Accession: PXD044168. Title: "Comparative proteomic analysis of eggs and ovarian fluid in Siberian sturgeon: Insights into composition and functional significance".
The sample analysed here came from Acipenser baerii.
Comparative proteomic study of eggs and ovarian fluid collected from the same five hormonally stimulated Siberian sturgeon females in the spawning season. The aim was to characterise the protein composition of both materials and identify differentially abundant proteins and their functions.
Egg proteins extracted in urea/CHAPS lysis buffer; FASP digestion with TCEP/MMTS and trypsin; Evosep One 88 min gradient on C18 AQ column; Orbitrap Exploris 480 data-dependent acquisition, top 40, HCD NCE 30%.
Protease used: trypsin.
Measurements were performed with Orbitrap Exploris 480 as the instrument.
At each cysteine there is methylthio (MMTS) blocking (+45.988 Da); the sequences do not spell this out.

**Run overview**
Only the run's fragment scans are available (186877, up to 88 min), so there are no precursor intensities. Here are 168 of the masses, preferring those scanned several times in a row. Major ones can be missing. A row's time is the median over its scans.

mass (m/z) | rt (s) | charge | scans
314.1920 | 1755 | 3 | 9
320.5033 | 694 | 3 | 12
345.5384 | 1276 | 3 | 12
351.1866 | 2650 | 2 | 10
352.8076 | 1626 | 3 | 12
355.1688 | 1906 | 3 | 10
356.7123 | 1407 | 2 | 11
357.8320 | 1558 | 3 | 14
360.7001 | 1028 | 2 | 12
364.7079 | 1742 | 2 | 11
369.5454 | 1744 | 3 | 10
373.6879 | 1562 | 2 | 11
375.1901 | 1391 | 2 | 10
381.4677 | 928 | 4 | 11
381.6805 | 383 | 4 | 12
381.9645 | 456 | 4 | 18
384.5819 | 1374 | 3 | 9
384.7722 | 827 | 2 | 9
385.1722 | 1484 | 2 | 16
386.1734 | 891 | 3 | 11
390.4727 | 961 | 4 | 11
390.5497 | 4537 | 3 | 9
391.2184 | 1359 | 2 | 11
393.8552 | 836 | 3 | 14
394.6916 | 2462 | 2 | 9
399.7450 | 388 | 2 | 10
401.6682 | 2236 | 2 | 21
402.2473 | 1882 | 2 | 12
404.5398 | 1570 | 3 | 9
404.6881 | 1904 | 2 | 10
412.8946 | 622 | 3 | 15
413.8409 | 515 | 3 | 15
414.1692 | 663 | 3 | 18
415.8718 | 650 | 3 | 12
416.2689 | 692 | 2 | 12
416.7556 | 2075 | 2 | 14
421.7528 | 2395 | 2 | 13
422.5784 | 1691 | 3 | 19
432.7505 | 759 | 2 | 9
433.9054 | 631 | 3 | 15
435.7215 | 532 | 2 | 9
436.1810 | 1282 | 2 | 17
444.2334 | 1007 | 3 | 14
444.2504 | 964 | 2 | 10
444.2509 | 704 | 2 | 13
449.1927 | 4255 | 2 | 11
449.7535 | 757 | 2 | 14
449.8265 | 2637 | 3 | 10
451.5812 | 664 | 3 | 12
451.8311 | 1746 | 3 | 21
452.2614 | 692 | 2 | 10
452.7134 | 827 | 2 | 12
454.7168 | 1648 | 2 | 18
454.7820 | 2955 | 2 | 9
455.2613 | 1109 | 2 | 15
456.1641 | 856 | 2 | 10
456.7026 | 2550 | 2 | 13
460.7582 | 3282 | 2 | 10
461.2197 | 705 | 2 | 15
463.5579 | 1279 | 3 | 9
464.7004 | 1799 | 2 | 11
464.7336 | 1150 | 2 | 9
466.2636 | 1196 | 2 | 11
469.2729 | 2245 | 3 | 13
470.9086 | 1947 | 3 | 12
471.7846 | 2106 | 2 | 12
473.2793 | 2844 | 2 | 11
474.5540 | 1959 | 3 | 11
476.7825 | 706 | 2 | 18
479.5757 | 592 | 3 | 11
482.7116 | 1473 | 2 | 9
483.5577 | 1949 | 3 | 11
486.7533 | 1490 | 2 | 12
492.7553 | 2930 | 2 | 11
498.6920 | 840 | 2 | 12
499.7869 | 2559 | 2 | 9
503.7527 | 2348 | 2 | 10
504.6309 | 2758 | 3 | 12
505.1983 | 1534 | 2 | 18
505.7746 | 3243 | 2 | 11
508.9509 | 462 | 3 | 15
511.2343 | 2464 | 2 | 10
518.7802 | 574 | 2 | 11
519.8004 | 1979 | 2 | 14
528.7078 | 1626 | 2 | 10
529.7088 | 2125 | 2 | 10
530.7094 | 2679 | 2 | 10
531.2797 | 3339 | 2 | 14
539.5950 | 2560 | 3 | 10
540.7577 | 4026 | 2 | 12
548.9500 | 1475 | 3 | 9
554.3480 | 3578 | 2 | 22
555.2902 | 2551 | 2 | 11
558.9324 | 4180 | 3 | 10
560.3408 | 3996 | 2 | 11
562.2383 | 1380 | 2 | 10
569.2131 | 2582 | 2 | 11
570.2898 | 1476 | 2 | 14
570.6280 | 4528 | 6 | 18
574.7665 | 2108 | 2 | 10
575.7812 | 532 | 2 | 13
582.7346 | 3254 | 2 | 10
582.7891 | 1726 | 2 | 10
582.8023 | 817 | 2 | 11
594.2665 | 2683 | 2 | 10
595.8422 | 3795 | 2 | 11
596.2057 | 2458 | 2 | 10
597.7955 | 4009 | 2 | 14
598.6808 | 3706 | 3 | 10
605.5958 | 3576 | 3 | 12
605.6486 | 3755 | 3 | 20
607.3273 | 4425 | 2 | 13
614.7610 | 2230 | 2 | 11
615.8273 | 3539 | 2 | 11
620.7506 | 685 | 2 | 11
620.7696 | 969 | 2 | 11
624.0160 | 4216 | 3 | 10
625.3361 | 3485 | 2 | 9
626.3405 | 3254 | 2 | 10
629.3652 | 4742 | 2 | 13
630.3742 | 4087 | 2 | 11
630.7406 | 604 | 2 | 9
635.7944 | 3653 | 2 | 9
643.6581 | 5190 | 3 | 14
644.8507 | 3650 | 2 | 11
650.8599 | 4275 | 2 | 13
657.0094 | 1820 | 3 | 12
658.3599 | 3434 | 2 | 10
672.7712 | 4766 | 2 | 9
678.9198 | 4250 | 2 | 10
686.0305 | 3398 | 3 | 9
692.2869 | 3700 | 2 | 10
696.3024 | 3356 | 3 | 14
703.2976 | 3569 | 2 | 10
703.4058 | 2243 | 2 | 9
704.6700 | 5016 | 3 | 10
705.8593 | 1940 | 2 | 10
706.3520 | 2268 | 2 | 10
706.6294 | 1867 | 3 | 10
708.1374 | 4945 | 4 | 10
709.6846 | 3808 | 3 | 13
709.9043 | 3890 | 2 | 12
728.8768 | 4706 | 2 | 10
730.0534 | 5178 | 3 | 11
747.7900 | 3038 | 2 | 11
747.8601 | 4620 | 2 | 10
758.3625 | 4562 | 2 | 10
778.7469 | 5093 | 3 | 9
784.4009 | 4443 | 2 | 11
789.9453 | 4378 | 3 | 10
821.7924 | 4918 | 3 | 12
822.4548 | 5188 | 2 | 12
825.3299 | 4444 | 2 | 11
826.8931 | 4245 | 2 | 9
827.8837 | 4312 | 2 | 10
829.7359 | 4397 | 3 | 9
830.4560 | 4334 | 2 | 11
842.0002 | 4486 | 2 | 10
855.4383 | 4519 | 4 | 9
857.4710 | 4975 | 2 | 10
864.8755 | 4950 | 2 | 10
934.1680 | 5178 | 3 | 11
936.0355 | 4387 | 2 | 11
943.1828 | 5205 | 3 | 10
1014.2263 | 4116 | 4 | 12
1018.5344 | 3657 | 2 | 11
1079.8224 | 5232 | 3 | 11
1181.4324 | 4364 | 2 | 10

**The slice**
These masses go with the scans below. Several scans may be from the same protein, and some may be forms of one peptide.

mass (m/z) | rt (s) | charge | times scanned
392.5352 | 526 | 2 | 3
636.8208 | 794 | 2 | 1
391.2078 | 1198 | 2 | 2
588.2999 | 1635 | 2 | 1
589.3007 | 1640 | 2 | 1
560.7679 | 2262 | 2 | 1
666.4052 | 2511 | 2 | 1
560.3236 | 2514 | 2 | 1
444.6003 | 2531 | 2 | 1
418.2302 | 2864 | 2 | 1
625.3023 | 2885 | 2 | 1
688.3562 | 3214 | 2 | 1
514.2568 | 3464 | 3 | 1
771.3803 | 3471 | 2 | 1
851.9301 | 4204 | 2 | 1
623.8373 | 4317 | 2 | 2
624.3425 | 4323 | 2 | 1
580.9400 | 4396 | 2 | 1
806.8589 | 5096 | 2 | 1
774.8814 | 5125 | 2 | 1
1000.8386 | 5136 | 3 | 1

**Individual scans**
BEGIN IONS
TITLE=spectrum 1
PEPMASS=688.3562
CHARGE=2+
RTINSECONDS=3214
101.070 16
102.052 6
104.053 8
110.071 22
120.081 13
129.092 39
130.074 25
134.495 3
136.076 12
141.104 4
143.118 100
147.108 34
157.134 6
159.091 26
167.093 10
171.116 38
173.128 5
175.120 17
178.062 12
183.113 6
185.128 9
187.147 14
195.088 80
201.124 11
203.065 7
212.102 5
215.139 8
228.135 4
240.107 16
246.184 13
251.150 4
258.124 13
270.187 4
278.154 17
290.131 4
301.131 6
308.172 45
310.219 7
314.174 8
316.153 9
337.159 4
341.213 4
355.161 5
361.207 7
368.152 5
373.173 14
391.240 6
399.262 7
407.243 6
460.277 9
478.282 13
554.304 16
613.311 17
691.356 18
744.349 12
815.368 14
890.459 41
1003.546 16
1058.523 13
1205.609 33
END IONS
Labelled peaks: 278.154 [y2]; 391.240 [y3]; 554.304 [y4]; 691.356 [y5]; 890.459 [y7]; 1003.546 [y8]; 1205.609 [y10]; 171.116 [b2]; 373.173 [b4]; 355.161 [b4-H2O]; 143.118 [a2]; 316.153 [ISD internal]; 101.070 [imm Q]; 104.053 [imm M]; 110.071 [imm H]; 136.076 [imm Y]
Interpretation: GISDLAQHYLMK
Estimated confidence: very high
Source protein: T-complex protein 1 subunit gamma (cct3, A0AAD8CHF6, Acipenser oxyrinchus)

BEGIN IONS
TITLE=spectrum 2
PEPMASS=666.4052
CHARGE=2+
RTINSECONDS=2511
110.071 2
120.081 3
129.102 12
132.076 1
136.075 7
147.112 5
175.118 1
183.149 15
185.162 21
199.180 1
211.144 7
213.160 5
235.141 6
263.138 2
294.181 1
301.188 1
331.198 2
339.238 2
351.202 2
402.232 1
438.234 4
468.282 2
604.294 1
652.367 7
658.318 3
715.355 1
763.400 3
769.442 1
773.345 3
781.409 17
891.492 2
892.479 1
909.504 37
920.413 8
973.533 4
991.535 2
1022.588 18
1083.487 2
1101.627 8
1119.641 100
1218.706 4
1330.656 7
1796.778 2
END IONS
Labelled peaks: 147.112 [y1]; 294.181 [y2]; 351.202 [y3]; 438.234 [y4]; 652.367 [y6]; 781.409 [y7]; 909.504 [y8]; 1022.588 [y9]; 1119.641 [y10]; 1218.706 [y11]; 213.160 [b2]; 129.102 [y1-H2O]; 763.400 [y7-H2O]; 891.492 [y8-H2O]; 892.479 [y8-NH3]; 1101.627 [y10-H2O]; 183.149 [PL-CO internal]; 211.144 [PL internal]; 339.238 [PLK internal]; 468.282 [PLKE internal]; 120.081 [imm F]
Interpretation: LVPLKETISGFK
Estimated confidence: high
Source protein: ATP synthase subunit beta (ATP5F1B, A0AAD8G2C7, Acipenser oxyrinchus)

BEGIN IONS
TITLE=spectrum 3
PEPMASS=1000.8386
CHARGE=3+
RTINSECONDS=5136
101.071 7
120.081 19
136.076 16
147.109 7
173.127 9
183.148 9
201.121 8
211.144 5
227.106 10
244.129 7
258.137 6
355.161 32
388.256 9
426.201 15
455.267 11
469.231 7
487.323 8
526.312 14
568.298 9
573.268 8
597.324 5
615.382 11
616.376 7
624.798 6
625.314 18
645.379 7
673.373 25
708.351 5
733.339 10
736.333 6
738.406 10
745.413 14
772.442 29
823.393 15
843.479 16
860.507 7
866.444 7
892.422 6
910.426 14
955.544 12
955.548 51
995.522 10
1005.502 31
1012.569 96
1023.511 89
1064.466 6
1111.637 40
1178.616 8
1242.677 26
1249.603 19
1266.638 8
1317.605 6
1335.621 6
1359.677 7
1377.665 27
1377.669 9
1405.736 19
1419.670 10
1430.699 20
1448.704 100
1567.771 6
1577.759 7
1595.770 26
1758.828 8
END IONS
Labelled peaks: 388.256 [y3]; 487.323 [y4]; 745.413 [y6]; 955.544 [y8]; 1012.569 [y9]; 1111.637 [y10]; 1242.677 [y11]; 1405.736 [y12]; 201.121 [b2]; 823.393 [b8]; 910.426 [b9]; 1023.511 [b10]; 1249.603 [b12]; 625.314 [b12^2]; 1377.665 [b13]; 1448.704 [b14]; 1595.770 [b15]; 1758.828 [b16]; 892.422 [b9-H2O]; 1005.502 [b10-H2O]; 1430.699 [b14-H2O]; 1577.759 [b15-H2O]; 173.127 [a2]; 995.522 [a10]; 1567.771 [a15]; 183.148 [LP-CO internal]; 211.144 [LP internal]; 355.161 [PEQ internal]; 426.201 [PEQA internal]; 469.231 [PIEE internal]; 568.298 [PIEEV internal]; 573.268 [PEQAF internal]; 736.333 [PEQAFY internal]; 101.071 [imm Q]; 120.081 [imm F]; 136.076 [imm Y]
Interpretation: SILAGEHDSLPEQAFYMVGPIEEVIQK
Estimated confidence: very high
Source protein: ATP synthase subunit beta (ATP5F1B, A0AAD8G2C7, Acipenser oxyrinchus)

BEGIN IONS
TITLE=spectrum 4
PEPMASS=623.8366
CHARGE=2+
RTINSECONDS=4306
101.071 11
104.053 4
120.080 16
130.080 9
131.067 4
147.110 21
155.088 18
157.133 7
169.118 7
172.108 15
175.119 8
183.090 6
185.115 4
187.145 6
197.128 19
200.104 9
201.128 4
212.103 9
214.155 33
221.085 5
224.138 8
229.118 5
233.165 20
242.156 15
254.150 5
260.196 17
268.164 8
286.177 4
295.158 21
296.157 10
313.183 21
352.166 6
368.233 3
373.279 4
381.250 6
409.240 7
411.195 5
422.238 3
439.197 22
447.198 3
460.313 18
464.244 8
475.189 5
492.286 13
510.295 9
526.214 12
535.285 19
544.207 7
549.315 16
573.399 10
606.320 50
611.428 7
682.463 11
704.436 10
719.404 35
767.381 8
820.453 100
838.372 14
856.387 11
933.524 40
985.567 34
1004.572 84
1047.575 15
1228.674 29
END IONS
Labelled peaks: 260.196 [y2]; 373.279 [y3]; 460.313 [y4]; 573.399 [y5]; 704.436 [y6]; 1047.575 [y9]; 200.104 [b2]; 313.183 [b3]; 296.157 [b3-NH3]; 526.214 [b5-NH3]; 856.387 [b8-H2O]; 101.071 [a1]; 172.108 [a2]; 104.053 [imm M]
Interpretation: QALDDMISILK
Estimated confidence: very high
Source protein: T-complex protein 1 subunit gamma (cct3, A0AAD8CHF6, Acipenser oxyrinchus)
Apparently also in the isolation window: QIAITLAATSTR, charge 2, m/z 623.36; its peaks: 175.119 [y1]; 464.244 [y4]; 535.285 [y5]; 606.320 [y6]; 719.404 [y7]; 820.453 [y8]; 1004.572 [y10]

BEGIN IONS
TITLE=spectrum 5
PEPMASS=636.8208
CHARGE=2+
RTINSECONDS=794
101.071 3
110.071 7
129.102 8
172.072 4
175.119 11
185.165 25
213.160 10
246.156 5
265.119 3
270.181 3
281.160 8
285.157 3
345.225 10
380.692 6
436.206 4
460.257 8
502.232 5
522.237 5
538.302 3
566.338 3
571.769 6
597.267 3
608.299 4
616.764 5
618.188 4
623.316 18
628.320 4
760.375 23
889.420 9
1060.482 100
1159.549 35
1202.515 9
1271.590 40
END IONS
Labelled peaks: 175.119 [y1]; 246.156 [y2]; 345.225 [y3]; 460.257 [y4]; 623.316 [y5]; 760.375 [y6]; 380.692 [y6^2]; 889.420 [y7]; 502.232 [y8^2]; 1060.482 [y9]; 1159.549 [y10]; 213.160 [b2]; 270.181 [b3]; 436.206 [y7-H2O^2]; 522.237 [y9-NH3^2]; 571.769 [y10-NH3^2]; 185.165 [a2]; 172.072 [GN internal]; 110.071 [imm H]
Interpretation: IVGNEHYDVAR
Estimated confidence: very high
Source protein: ATP synthase subunit beta (ATP5F1B, A0AAD8G2C7, Acipenser oxyrinchus)

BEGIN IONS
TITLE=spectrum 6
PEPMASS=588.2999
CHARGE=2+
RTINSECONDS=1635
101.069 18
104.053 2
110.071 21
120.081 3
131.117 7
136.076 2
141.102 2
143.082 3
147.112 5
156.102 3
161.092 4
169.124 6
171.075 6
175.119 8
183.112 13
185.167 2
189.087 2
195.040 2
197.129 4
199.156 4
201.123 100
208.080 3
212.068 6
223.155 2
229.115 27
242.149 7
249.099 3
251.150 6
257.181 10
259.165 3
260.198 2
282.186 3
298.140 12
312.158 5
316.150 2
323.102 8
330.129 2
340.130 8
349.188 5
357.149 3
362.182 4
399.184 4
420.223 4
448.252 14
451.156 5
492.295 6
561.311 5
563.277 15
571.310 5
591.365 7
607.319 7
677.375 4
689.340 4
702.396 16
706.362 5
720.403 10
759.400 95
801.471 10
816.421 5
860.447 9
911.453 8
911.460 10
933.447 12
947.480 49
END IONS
Labelled peaks: 175.119 [y1]; 448.252 [y4]; 563.277 [y5]; 759.400 [y7]; 860.447 [y8]; 947.480 [y9]; 229.115 [b2]; 316.150 [b3]; 298.140 [b3-H2O]; 399.184 [b4-H2O]; 201.123 [a2]; 161.092 [ST-CO internal]; 171.075 [ST-H2O internal]; 189.087 [ST internal]; 197.129 [PV internal]; 312.158 [PVD internal]
Interpretation: DISTPVDVSSR
Estimated confidence: very high
Source protein: T-complex protein 1 subunit gamma (cct3, A0AAD8CHF6, Acipenser oxyrinchus)

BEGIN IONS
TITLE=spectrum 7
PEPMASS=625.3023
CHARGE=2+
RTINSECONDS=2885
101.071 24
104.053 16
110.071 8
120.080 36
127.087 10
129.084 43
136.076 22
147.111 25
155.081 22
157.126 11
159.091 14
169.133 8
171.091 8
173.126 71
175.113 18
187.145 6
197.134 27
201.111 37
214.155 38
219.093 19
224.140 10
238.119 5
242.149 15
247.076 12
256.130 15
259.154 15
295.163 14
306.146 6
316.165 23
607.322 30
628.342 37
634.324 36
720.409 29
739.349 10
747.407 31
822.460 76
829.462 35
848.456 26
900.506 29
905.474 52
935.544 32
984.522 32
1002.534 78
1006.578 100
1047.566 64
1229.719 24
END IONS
Labelled peaks: 147.111 [y1]; 634.324 [y5]; 747.407 [y6]; 848.456 [y7]; 905.474 [y8]; 1002.534 [y9]; 247.076 [b2]; 984.522 [y9-H2O]; 238.119 [PGT-H2O internal]; 256.130 [PGT internal]; 101.071 [imm Q]; 104.053 [imm M]
Interpretation: MDPGTIMEQVK with an M+1 precursor
Estimated confidence: very high
Source protein: Mitochondrial import inner membrane translocase subunit (timm13, A0AAD8CE41, Acipenser oxyrinchus)

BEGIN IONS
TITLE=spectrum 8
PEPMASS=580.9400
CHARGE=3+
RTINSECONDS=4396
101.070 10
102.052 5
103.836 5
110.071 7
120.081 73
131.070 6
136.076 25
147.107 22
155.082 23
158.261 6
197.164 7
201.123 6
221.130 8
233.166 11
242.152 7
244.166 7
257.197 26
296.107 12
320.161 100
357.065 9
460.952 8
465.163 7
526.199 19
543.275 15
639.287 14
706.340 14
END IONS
Labelled peaks: 296.107 [y2]; 526.199 [y4]; 639.287 [y5]; 543.275 [b5]; 706.340 [b6]; 465.163 [GDEY internal]; 120.081 [imm F]; 136.076 [imm Y]
Interpretation: KIGDEYFTFITECK with an M+1 precursor
Estimated confidence: high
Source protein: T-complex protein 1 subunit gamma (cct3, A0AAD8CHF6, Acipenser oxyrinchus)

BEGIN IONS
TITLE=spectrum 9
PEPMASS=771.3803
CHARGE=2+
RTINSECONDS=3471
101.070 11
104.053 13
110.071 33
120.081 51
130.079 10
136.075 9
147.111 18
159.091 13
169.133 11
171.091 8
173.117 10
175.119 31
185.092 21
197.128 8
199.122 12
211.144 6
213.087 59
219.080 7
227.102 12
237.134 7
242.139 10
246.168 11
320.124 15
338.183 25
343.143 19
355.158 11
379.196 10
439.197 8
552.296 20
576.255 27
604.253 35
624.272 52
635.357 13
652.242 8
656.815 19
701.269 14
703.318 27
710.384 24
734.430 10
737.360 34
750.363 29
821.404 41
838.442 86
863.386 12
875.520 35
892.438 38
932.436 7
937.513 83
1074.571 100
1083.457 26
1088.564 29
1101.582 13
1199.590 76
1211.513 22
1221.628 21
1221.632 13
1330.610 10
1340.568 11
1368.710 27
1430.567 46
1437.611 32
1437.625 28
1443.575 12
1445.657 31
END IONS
Labelled peaks: 175.119 [y1]; 710.384 [y6]; 838.442 [y7]; 937.513 [y8]; 1074.571 [y9]; 1221.632 [y10]; 1368.710 [y11]; 320.124 [b3]; 604.253 [b5]; 703.318 [b6]; 932.436 [b8]; 576.255 [a5]; 101.070 [imm Q]; 110.071 [imm H]; 120.081 [imm F]
Interpretation: GDFFHVQTLSSFR with an M+1 precursor
Estimated confidence: very high
Source protein: Ubiquitin conjugation factor E4 B (EOD39_15205, A0A662YJW5, Acipenser ruthenus)

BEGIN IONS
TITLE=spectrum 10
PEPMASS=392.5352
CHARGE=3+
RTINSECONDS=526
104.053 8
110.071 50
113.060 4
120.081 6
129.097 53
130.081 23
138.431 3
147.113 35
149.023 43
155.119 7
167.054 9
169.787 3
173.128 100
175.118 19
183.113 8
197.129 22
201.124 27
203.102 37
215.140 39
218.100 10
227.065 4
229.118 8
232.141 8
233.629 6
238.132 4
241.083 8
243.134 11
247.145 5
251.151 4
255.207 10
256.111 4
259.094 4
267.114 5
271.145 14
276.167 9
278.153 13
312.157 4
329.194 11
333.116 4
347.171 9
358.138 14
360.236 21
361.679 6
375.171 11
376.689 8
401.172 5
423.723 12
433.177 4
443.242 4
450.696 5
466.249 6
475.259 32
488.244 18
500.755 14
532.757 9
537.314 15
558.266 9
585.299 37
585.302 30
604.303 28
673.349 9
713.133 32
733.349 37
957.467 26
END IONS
Labelled peaks: 147.113 [y1]; 360.236 [y3]; 475.259 [y4]; 238.132 [y4^2]; 604.303 [y5]; 733.349 [y6]; 423.723 [y7^2]; 488.244 [y8^2]; 201.124 [b2]; 443.242 [b4]; 957.467 [y8-H2O]; 183.113 [b2-H2O]; 312.157 [b3-H2O]; 173.128 [a2]
Interpretation: TVELEEN[Deamidated]GRK
Estimated confidence: very high
Source protein: T-complex protein 1 subunit gamma (cct3, A0AAD8CHF6, Acipenser oxyrinchus)

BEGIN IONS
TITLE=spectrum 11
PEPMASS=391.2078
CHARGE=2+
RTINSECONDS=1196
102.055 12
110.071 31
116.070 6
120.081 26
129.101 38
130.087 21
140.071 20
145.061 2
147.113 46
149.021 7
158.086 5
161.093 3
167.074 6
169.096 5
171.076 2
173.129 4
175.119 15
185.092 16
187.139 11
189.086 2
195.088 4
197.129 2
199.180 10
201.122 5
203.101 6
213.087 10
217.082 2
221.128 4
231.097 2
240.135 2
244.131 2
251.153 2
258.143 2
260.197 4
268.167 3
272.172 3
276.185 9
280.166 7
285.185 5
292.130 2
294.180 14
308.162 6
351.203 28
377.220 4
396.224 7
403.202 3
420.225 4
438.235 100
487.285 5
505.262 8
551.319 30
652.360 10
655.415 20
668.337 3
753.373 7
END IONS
Relative to scan 2, the neutral mass is about 550.39 Da lighter. The peaks in common include that scan's y1, y2, y3, y4 and y6.
Labelled peaks: 147.113 [y1]; 294.180 [y2]; 351.203 [y3]; 438.235 [y4]; 551.319 [y5]; 652.360 [y6]; 231.097 [b2]; 129.101 [y1-H2O]; 130.087 [y1-NH3]; 420.225 [y4-H2O]; 213.087 [b2-H2O]; 102.055 [a1]; 203.101 [a2]; 145.061 [SG internal]; 173.129 [IS-CO internal]; 201.122 [IS internal]; 240.135 [ISG-H2O internal]; 258.143 [ISG internal]; 292.130 [SGF internal]; 120.081 [imm F]
Interpretation: ETISGFK
Estimated confidence: very high
Source protein: ATP synthase subunit beta (ATP5F1B, A0AAD8G2C7, Acipenser oxyrinchus)

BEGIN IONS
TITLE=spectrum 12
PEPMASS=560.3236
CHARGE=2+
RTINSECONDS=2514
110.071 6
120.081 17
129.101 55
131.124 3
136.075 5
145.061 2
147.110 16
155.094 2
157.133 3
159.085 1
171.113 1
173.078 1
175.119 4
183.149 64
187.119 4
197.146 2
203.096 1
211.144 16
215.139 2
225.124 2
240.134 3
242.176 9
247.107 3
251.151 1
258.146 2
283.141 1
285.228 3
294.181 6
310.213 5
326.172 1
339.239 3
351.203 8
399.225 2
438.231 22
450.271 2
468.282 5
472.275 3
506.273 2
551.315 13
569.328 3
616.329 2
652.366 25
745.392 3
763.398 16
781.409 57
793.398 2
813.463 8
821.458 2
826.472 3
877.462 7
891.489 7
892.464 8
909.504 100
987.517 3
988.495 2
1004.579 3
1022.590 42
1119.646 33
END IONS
Against scan 2, this peptide measures about 212.16 Da lighter. Recurring here: scan 2's y1, y2, y3, y4, y6, y7, y8 and y9.
Labelled peaks: 147.110 [y1]; 294.181 [y2]; 351.203 [y3]; 438.231 [y4]; 551.315 [y5]; 652.366 [y6]; 781.409 [y7]; 909.504 [y8]; 1022.590 [y9]; 211.144 [b2]; 339.239 [b3]; 468.282 [b4]; 569.328 [b5]; 826.472 [b8]; 129.101 [y1-H2O]; 763.398 [y7-H2O]; 891.489 [y8-H2O]; 1004.579 [y9-H2O]; 450.271 [b4-H2O]; 183.149 [a2]; 1119.646 [parent]; 145.061 [SG internal]; 215.139 [TI internal]; 240.134 [KE-H2O internal]; 258.146 [KE internal]; 472.275 [LKET internal]; 120.081 [imm F]
Interpretation: PLKETISGFK
Estimated confidence: very high
Source protein: ATP synthase subunit beta (ATP5F1B, A0AAD8G2C7, Acipenser oxyrinchus)

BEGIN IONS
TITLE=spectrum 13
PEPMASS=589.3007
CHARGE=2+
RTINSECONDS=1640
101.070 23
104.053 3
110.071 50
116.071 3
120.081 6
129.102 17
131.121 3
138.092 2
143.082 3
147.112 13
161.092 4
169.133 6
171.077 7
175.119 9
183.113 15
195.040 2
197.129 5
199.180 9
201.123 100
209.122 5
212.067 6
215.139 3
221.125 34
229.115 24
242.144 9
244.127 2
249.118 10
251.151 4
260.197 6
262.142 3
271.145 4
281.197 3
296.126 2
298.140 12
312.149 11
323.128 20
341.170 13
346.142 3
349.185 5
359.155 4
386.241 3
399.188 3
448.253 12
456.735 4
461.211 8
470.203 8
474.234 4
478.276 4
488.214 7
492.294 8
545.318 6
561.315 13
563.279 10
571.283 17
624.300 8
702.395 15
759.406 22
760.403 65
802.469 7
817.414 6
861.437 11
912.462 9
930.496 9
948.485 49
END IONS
Labelled peaks: 175.119 [y1]; 349.185 [y3]; 448.253 [y4]; 563.279 [y5]; 759.406 [y7]; 474.234 [y9^2]; 229.115 [b2]; 298.140 [b3-H2O]; 399.188 [b4-H2O]; 201.123 [a2]; 760.403 [y7+i]
Interpretation: DISTPVDVSSR with an M+2 precursor
Estimated confidence: very high
Source protein: T-complex protein 1 subunit gamma (cct3, A0AAD8CHF6, Acipenser oxyrinchus)

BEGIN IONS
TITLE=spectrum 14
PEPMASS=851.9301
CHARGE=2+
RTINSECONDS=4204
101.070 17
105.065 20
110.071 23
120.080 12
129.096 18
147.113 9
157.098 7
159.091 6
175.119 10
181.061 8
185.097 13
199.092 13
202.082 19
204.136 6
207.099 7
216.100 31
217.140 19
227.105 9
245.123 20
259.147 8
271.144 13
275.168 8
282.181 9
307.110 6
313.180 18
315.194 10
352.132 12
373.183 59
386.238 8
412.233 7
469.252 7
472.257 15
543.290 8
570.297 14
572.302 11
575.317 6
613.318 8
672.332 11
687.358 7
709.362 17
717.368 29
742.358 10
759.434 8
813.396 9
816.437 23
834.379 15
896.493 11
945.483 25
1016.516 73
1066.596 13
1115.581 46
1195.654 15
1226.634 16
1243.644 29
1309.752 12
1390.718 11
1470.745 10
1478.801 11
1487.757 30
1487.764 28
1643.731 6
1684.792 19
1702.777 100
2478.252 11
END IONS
Labelled peaks: 147.113 [y1]; 204.136 [y2]; 275.168 [y3]; 412.233 [y4]; 469.252 [y5]; 570.297 [y6]; 717.368 [y7]; 816.437 [y8]; 945.483 [y9]; 1016.516 [y10]; 1115.581 [y11]; 1243.644 [y12]; 1390.718 [y13]; 1487.764 [y14]; 216.100 [b2]; 687.358 [b6]; 1226.634 [y12-NH3]; 613.318 [y12-H2O^2]; 1470.745 [y14-NH3]; 472.257 [PFQV internal]; 543.290 [PFQVA internal]; 672.332 [PFQVAE internal]; 101.070 [imm Q]; 110.071 [imm H]; 120.080 [imm F]
Interpretation: SQPFQVAEVFTGHAGK
Estimated confidence: very high
Source protein: ATP synthase subunit beta (ATP5F1B, A0AAD8G2C7, Acipenser oxyrinchus)

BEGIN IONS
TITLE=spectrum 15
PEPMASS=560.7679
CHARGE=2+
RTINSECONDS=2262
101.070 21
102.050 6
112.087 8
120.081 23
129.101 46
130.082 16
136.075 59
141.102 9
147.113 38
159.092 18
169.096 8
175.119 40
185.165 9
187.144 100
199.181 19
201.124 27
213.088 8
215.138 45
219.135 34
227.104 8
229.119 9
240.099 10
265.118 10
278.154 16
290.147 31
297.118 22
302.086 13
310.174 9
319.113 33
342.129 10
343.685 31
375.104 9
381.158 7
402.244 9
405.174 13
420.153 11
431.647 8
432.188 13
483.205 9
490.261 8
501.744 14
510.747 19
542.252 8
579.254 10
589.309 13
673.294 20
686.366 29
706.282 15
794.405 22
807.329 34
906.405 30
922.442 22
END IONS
Labelled peaks: 175.119 [y1]; 290.147 [y2]; 405.174 [y3]; 706.282 [y5]; 807.329 [y6]; 906.405 [y7]; 215.138 [b2]; 187.144 [a2]; 112.087 [imm R-NH3]; 159.092 [imm W]
Interpretation: TLVTWDN[Deamidated]DR
Estimated confidence: very high
Source protein: Ubiquitin conjugation factor E4 B (EOD39_15205, A0A662YJW5, Acipenser ruthenus)

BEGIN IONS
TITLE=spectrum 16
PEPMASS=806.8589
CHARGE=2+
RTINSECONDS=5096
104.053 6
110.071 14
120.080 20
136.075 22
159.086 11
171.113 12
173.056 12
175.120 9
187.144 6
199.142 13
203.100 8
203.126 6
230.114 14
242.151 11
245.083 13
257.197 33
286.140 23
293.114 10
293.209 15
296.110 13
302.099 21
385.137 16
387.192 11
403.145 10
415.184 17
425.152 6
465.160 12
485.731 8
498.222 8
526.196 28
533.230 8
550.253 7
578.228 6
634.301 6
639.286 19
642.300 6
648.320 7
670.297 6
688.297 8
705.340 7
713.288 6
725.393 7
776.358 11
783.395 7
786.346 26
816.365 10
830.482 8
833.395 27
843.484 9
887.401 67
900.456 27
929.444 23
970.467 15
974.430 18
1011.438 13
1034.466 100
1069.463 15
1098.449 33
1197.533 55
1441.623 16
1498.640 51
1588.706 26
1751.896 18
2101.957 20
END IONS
Labelled peaks: 296.110 [y2]; 425.152 [y3]; 526.196 [y4]; 639.286 [y5]; 786.346 [y6]; 887.401 [y7]; 1034.466 [y8]; 1197.533 [y9]; 1498.640 [y12]; 171.113 [b2]; 286.140 [b3]; 415.184 [b4]; 173.056 [GD internal]; 293.114 [EY internal]; 302.099 [GDE internal]; 465.160 [GDEY internal]; 120.080 [imm F]; 136.075 [imm Y]
Interpretation: IGDEYFTFITECK with an M+1 precursor
Estimated confidence: very high
Source protein: T-complex protein 1 subunit gamma (cct3, A0AAD8CHF6, Acipenser oxyrinchus)

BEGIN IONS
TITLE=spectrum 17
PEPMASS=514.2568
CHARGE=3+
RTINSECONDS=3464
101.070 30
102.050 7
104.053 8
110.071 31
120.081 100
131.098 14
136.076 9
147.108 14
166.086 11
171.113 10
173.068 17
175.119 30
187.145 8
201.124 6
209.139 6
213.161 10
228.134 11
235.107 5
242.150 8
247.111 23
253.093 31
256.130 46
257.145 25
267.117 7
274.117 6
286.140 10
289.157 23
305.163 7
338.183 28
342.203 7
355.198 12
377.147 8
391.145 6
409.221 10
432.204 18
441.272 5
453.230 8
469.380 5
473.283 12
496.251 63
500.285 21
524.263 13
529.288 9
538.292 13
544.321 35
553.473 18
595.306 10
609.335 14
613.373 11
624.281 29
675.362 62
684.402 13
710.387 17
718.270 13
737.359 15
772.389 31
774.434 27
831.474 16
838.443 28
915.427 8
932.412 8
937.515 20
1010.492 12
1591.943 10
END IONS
Labelled peaks: 175.119 [y1]; 409.221 [y3]; 496.251 [y4]; 609.335 [y5]; 710.387 [y6]; 838.443 [y7]; 937.515 [y8]; 932.412 [b8]; 305.163 [y2-NH3]; 432.204 [FFH internal]; 101.070 [imm Q]; 110.071 [imm H]; 120.081 [imm F]
Interpretation: GDFFHVQTLSSFR
Estimated confidence: very high
Source protein: Ubiquitin conjugation factor E4 B (EOD39_15205, A0A662YJW5, Acipenser ruthenus)

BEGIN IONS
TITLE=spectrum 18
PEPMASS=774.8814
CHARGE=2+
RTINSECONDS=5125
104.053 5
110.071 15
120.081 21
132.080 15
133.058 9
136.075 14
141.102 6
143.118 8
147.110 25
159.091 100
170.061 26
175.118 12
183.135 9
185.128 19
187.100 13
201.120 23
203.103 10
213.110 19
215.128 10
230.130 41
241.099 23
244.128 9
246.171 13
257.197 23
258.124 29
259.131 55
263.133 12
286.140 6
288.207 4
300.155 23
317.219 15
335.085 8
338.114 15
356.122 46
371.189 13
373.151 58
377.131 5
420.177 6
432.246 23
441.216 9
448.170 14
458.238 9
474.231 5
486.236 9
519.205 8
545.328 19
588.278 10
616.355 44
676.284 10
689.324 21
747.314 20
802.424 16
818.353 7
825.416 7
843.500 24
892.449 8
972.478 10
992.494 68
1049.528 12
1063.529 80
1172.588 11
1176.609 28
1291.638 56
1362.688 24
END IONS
Labelled peaks: 147.110 [y1]; 317.219 [y3]; 432.246 [y4]; 545.328 [y5]; 843.500 [y8]; 992.494 [y9]; 1063.529 [y10]; 1176.609 [y11]; 1291.638 [y12]; 1362.688 [y13]; 258.124 [b2]; 373.151 [b3]; 486.236 [b4]; 230.130 [a2]; 458.238 [a4]; 185.128 [LA internal]; 286.140 [DAV internal]; 300.155 [ADL internal]; 335.085 [ACN internal]; 377.131 [CNI internal]; 448.170 [LACN internal]; 159.091 [imm W]
Interpretation: WADLACNIALDAVK
Estimated confidence: very high
Source protein: T-complex protein 1 subunit gamma (cct3, A0AAD8CHF6, Acipenser oxyrinchus)

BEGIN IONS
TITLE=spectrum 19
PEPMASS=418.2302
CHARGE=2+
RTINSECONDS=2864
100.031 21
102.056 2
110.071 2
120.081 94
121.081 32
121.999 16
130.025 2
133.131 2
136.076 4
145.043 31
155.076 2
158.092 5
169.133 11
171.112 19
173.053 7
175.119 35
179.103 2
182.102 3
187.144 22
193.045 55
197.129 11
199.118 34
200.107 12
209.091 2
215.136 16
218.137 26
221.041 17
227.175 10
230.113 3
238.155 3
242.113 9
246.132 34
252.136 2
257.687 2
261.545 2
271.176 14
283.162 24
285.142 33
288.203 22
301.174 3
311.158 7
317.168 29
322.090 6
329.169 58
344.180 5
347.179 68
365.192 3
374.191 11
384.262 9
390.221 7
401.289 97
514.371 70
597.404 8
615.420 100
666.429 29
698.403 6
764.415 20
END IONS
Labelled peaks: 175.119 [y1]; 288.203 [y2]; 401.289 [y3]; 514.371 [y4]; 257.687 [y4^2]; 615.420 [y5]; 764.415 [y6]; 221.041 [b2]; 322.090 [b3]; 158.092 [y1-NH3]; 271.176 [y2-NH3]; 384.262 [y3-NH3]; 597.404 [y5-H2O]; 193.045 [a2]
Interpretation: ACTIILR
Estimated confidence: very high
Source protein: T-complex protein 1 subunit gamma (cct3, A0AAD8CHF6, Acipenser oxyrinchus)

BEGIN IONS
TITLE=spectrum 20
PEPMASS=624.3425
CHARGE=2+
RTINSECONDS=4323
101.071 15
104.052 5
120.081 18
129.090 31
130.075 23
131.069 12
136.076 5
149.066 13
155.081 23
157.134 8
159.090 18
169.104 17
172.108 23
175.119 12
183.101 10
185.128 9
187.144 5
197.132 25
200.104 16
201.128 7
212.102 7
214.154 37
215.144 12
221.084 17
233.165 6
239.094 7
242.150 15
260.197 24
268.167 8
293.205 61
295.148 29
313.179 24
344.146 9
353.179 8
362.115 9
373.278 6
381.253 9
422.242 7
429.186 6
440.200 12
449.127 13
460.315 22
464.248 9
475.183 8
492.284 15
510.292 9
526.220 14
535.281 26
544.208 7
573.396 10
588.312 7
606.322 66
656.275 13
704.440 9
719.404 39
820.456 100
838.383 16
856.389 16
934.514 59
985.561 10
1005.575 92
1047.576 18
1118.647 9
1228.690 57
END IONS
Labelled peaks: 260.197 [y2]; 373.278 [y3]; 460.315 [y4]; 573.396 [y5]; 704.440 [y6]; 1047.576 [y9]; 200.104 [b2]; 526.220 [b5-NH3]; 656.275 [b6-H2O]; 856.389 [b8-H2O]; 101.071 [a1]; 172.108 [a2]; 104.052 [imm M]
Interpretation: QALDDMISILK with an M+1 precursor
Estimated confidence: high
Source protein: T-complex protein 1 subunit gamma (cct3, A0AAD8CHF6, Acipenser oxyrinchus)

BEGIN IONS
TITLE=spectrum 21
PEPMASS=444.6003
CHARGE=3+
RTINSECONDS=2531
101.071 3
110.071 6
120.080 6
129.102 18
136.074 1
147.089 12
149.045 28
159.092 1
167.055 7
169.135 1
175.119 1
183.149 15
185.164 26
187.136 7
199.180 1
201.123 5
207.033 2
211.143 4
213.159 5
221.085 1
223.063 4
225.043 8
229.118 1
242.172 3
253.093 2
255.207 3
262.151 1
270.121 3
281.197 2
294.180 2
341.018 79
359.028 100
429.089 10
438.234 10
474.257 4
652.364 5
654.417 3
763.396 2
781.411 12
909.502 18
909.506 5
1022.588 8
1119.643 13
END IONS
Same neutral mass as scan 2, at another charge and at about the same time. Recurring here: scan 2's b2, y2, y4, y6, y7, y8, y9 and y10.
Labelled peaks: 294.180 [y2]; 438.234 [y4]; 652.364 [y6]; 781.411 [y7]; 909.502 [y8]; 1022.588 [y9]; 1119.643 [y10]; 213.159 [b2]; 129.102 [y1-H2O]; 763.396 [y7-H2O]; 185.164 [a2]; 120.080 [imm F]
Interpretation: LVPLKETISGFK
Estimated confidence: high
Source protein: ATP synthase subunit beta (ATP5F1B, A0AAD8G2C7, Acipenser oxyrinchus)

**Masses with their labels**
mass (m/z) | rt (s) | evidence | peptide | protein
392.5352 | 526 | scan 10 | TVELEEN[Deamidated]GRK | cct3
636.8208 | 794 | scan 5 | IVGNEHYDVAR | ATP5F1B
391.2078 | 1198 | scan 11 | ETISGFK | ATP5F1B
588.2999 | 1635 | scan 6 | DISTPVDVSSR | cct3
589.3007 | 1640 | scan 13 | DISTPVDVSSR with an M+2 precursor | cct3
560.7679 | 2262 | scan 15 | TLVTWDN[Deamidated]DR | Ubiquitin conjugation factor E4 B (A0A662YJW5)
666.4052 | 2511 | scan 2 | LVPLKETISGFK | ATP5F1B
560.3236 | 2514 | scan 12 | PLKETISGFK | ATP5F1B
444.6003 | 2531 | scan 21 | LVPLKETISGFK | ATP5F1B
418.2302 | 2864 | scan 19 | ACTIILR | cct3
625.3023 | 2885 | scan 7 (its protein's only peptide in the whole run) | MDPGTIMEQVK with an M+1 precursor | timm13 (rests on one peptide)
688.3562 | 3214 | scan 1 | GISDLAQHYLMK | cct3
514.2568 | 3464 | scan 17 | GDFFHVQTLSSFR | Ubiquitin conjugation factor E4 B (A0A662YJW5)
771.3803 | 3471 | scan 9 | GDFFHVQTLSSFR with an M+1 precursor | Ubiquitin conjugation factor E4 B (A0A662YJW5)
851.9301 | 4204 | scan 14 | SQPFQVAEVFTGHAGK | ATP5F1B
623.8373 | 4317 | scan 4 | QALDDMISILK | cct3
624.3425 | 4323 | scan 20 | QALDDMISILK with an M+1 precursor | cct3
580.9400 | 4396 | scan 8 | KIGDEYFTFITECK with an M+1 precursor | cct3
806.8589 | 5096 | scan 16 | IGDEYFTFITECK with an M+1 precursor | cct3
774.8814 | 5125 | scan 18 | WADLACNIALDAVK | cct3
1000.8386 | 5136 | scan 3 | SILAGEHDSLPEQAFYMVGPIEEVIQK | ATP5F1B

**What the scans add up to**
- Scans 1, 4, 6, 8, 10, 13, 16, 18, 19 and 20: 8 peptides of T-complex protein 1 subunit gamma (cct3, A0AAD8CHF6, Acipenser oxyrinchus). These scans cover residues 127-148, 167-190, 294-305, 353-366 and 370-376 of its 539 residues.
- Scans 2, 3, 5, 11, 12, 14 and 21: 6 peptides of ATP synthase subunit beta (ATP5F1B, A0AAD8G2C7, Acipenser oxyrinchus). These scans cover residues 405-415 and 458-512 of its 521 residues.
- Scans 9, 15 and 17: 2 peptides of Ubiquitin conjugation factor E4 B (EOD39_15205, A0A662YJW5, Acipenser ruthenus). These scans cover residues 47-59 and 85-93 of its 1326 residues.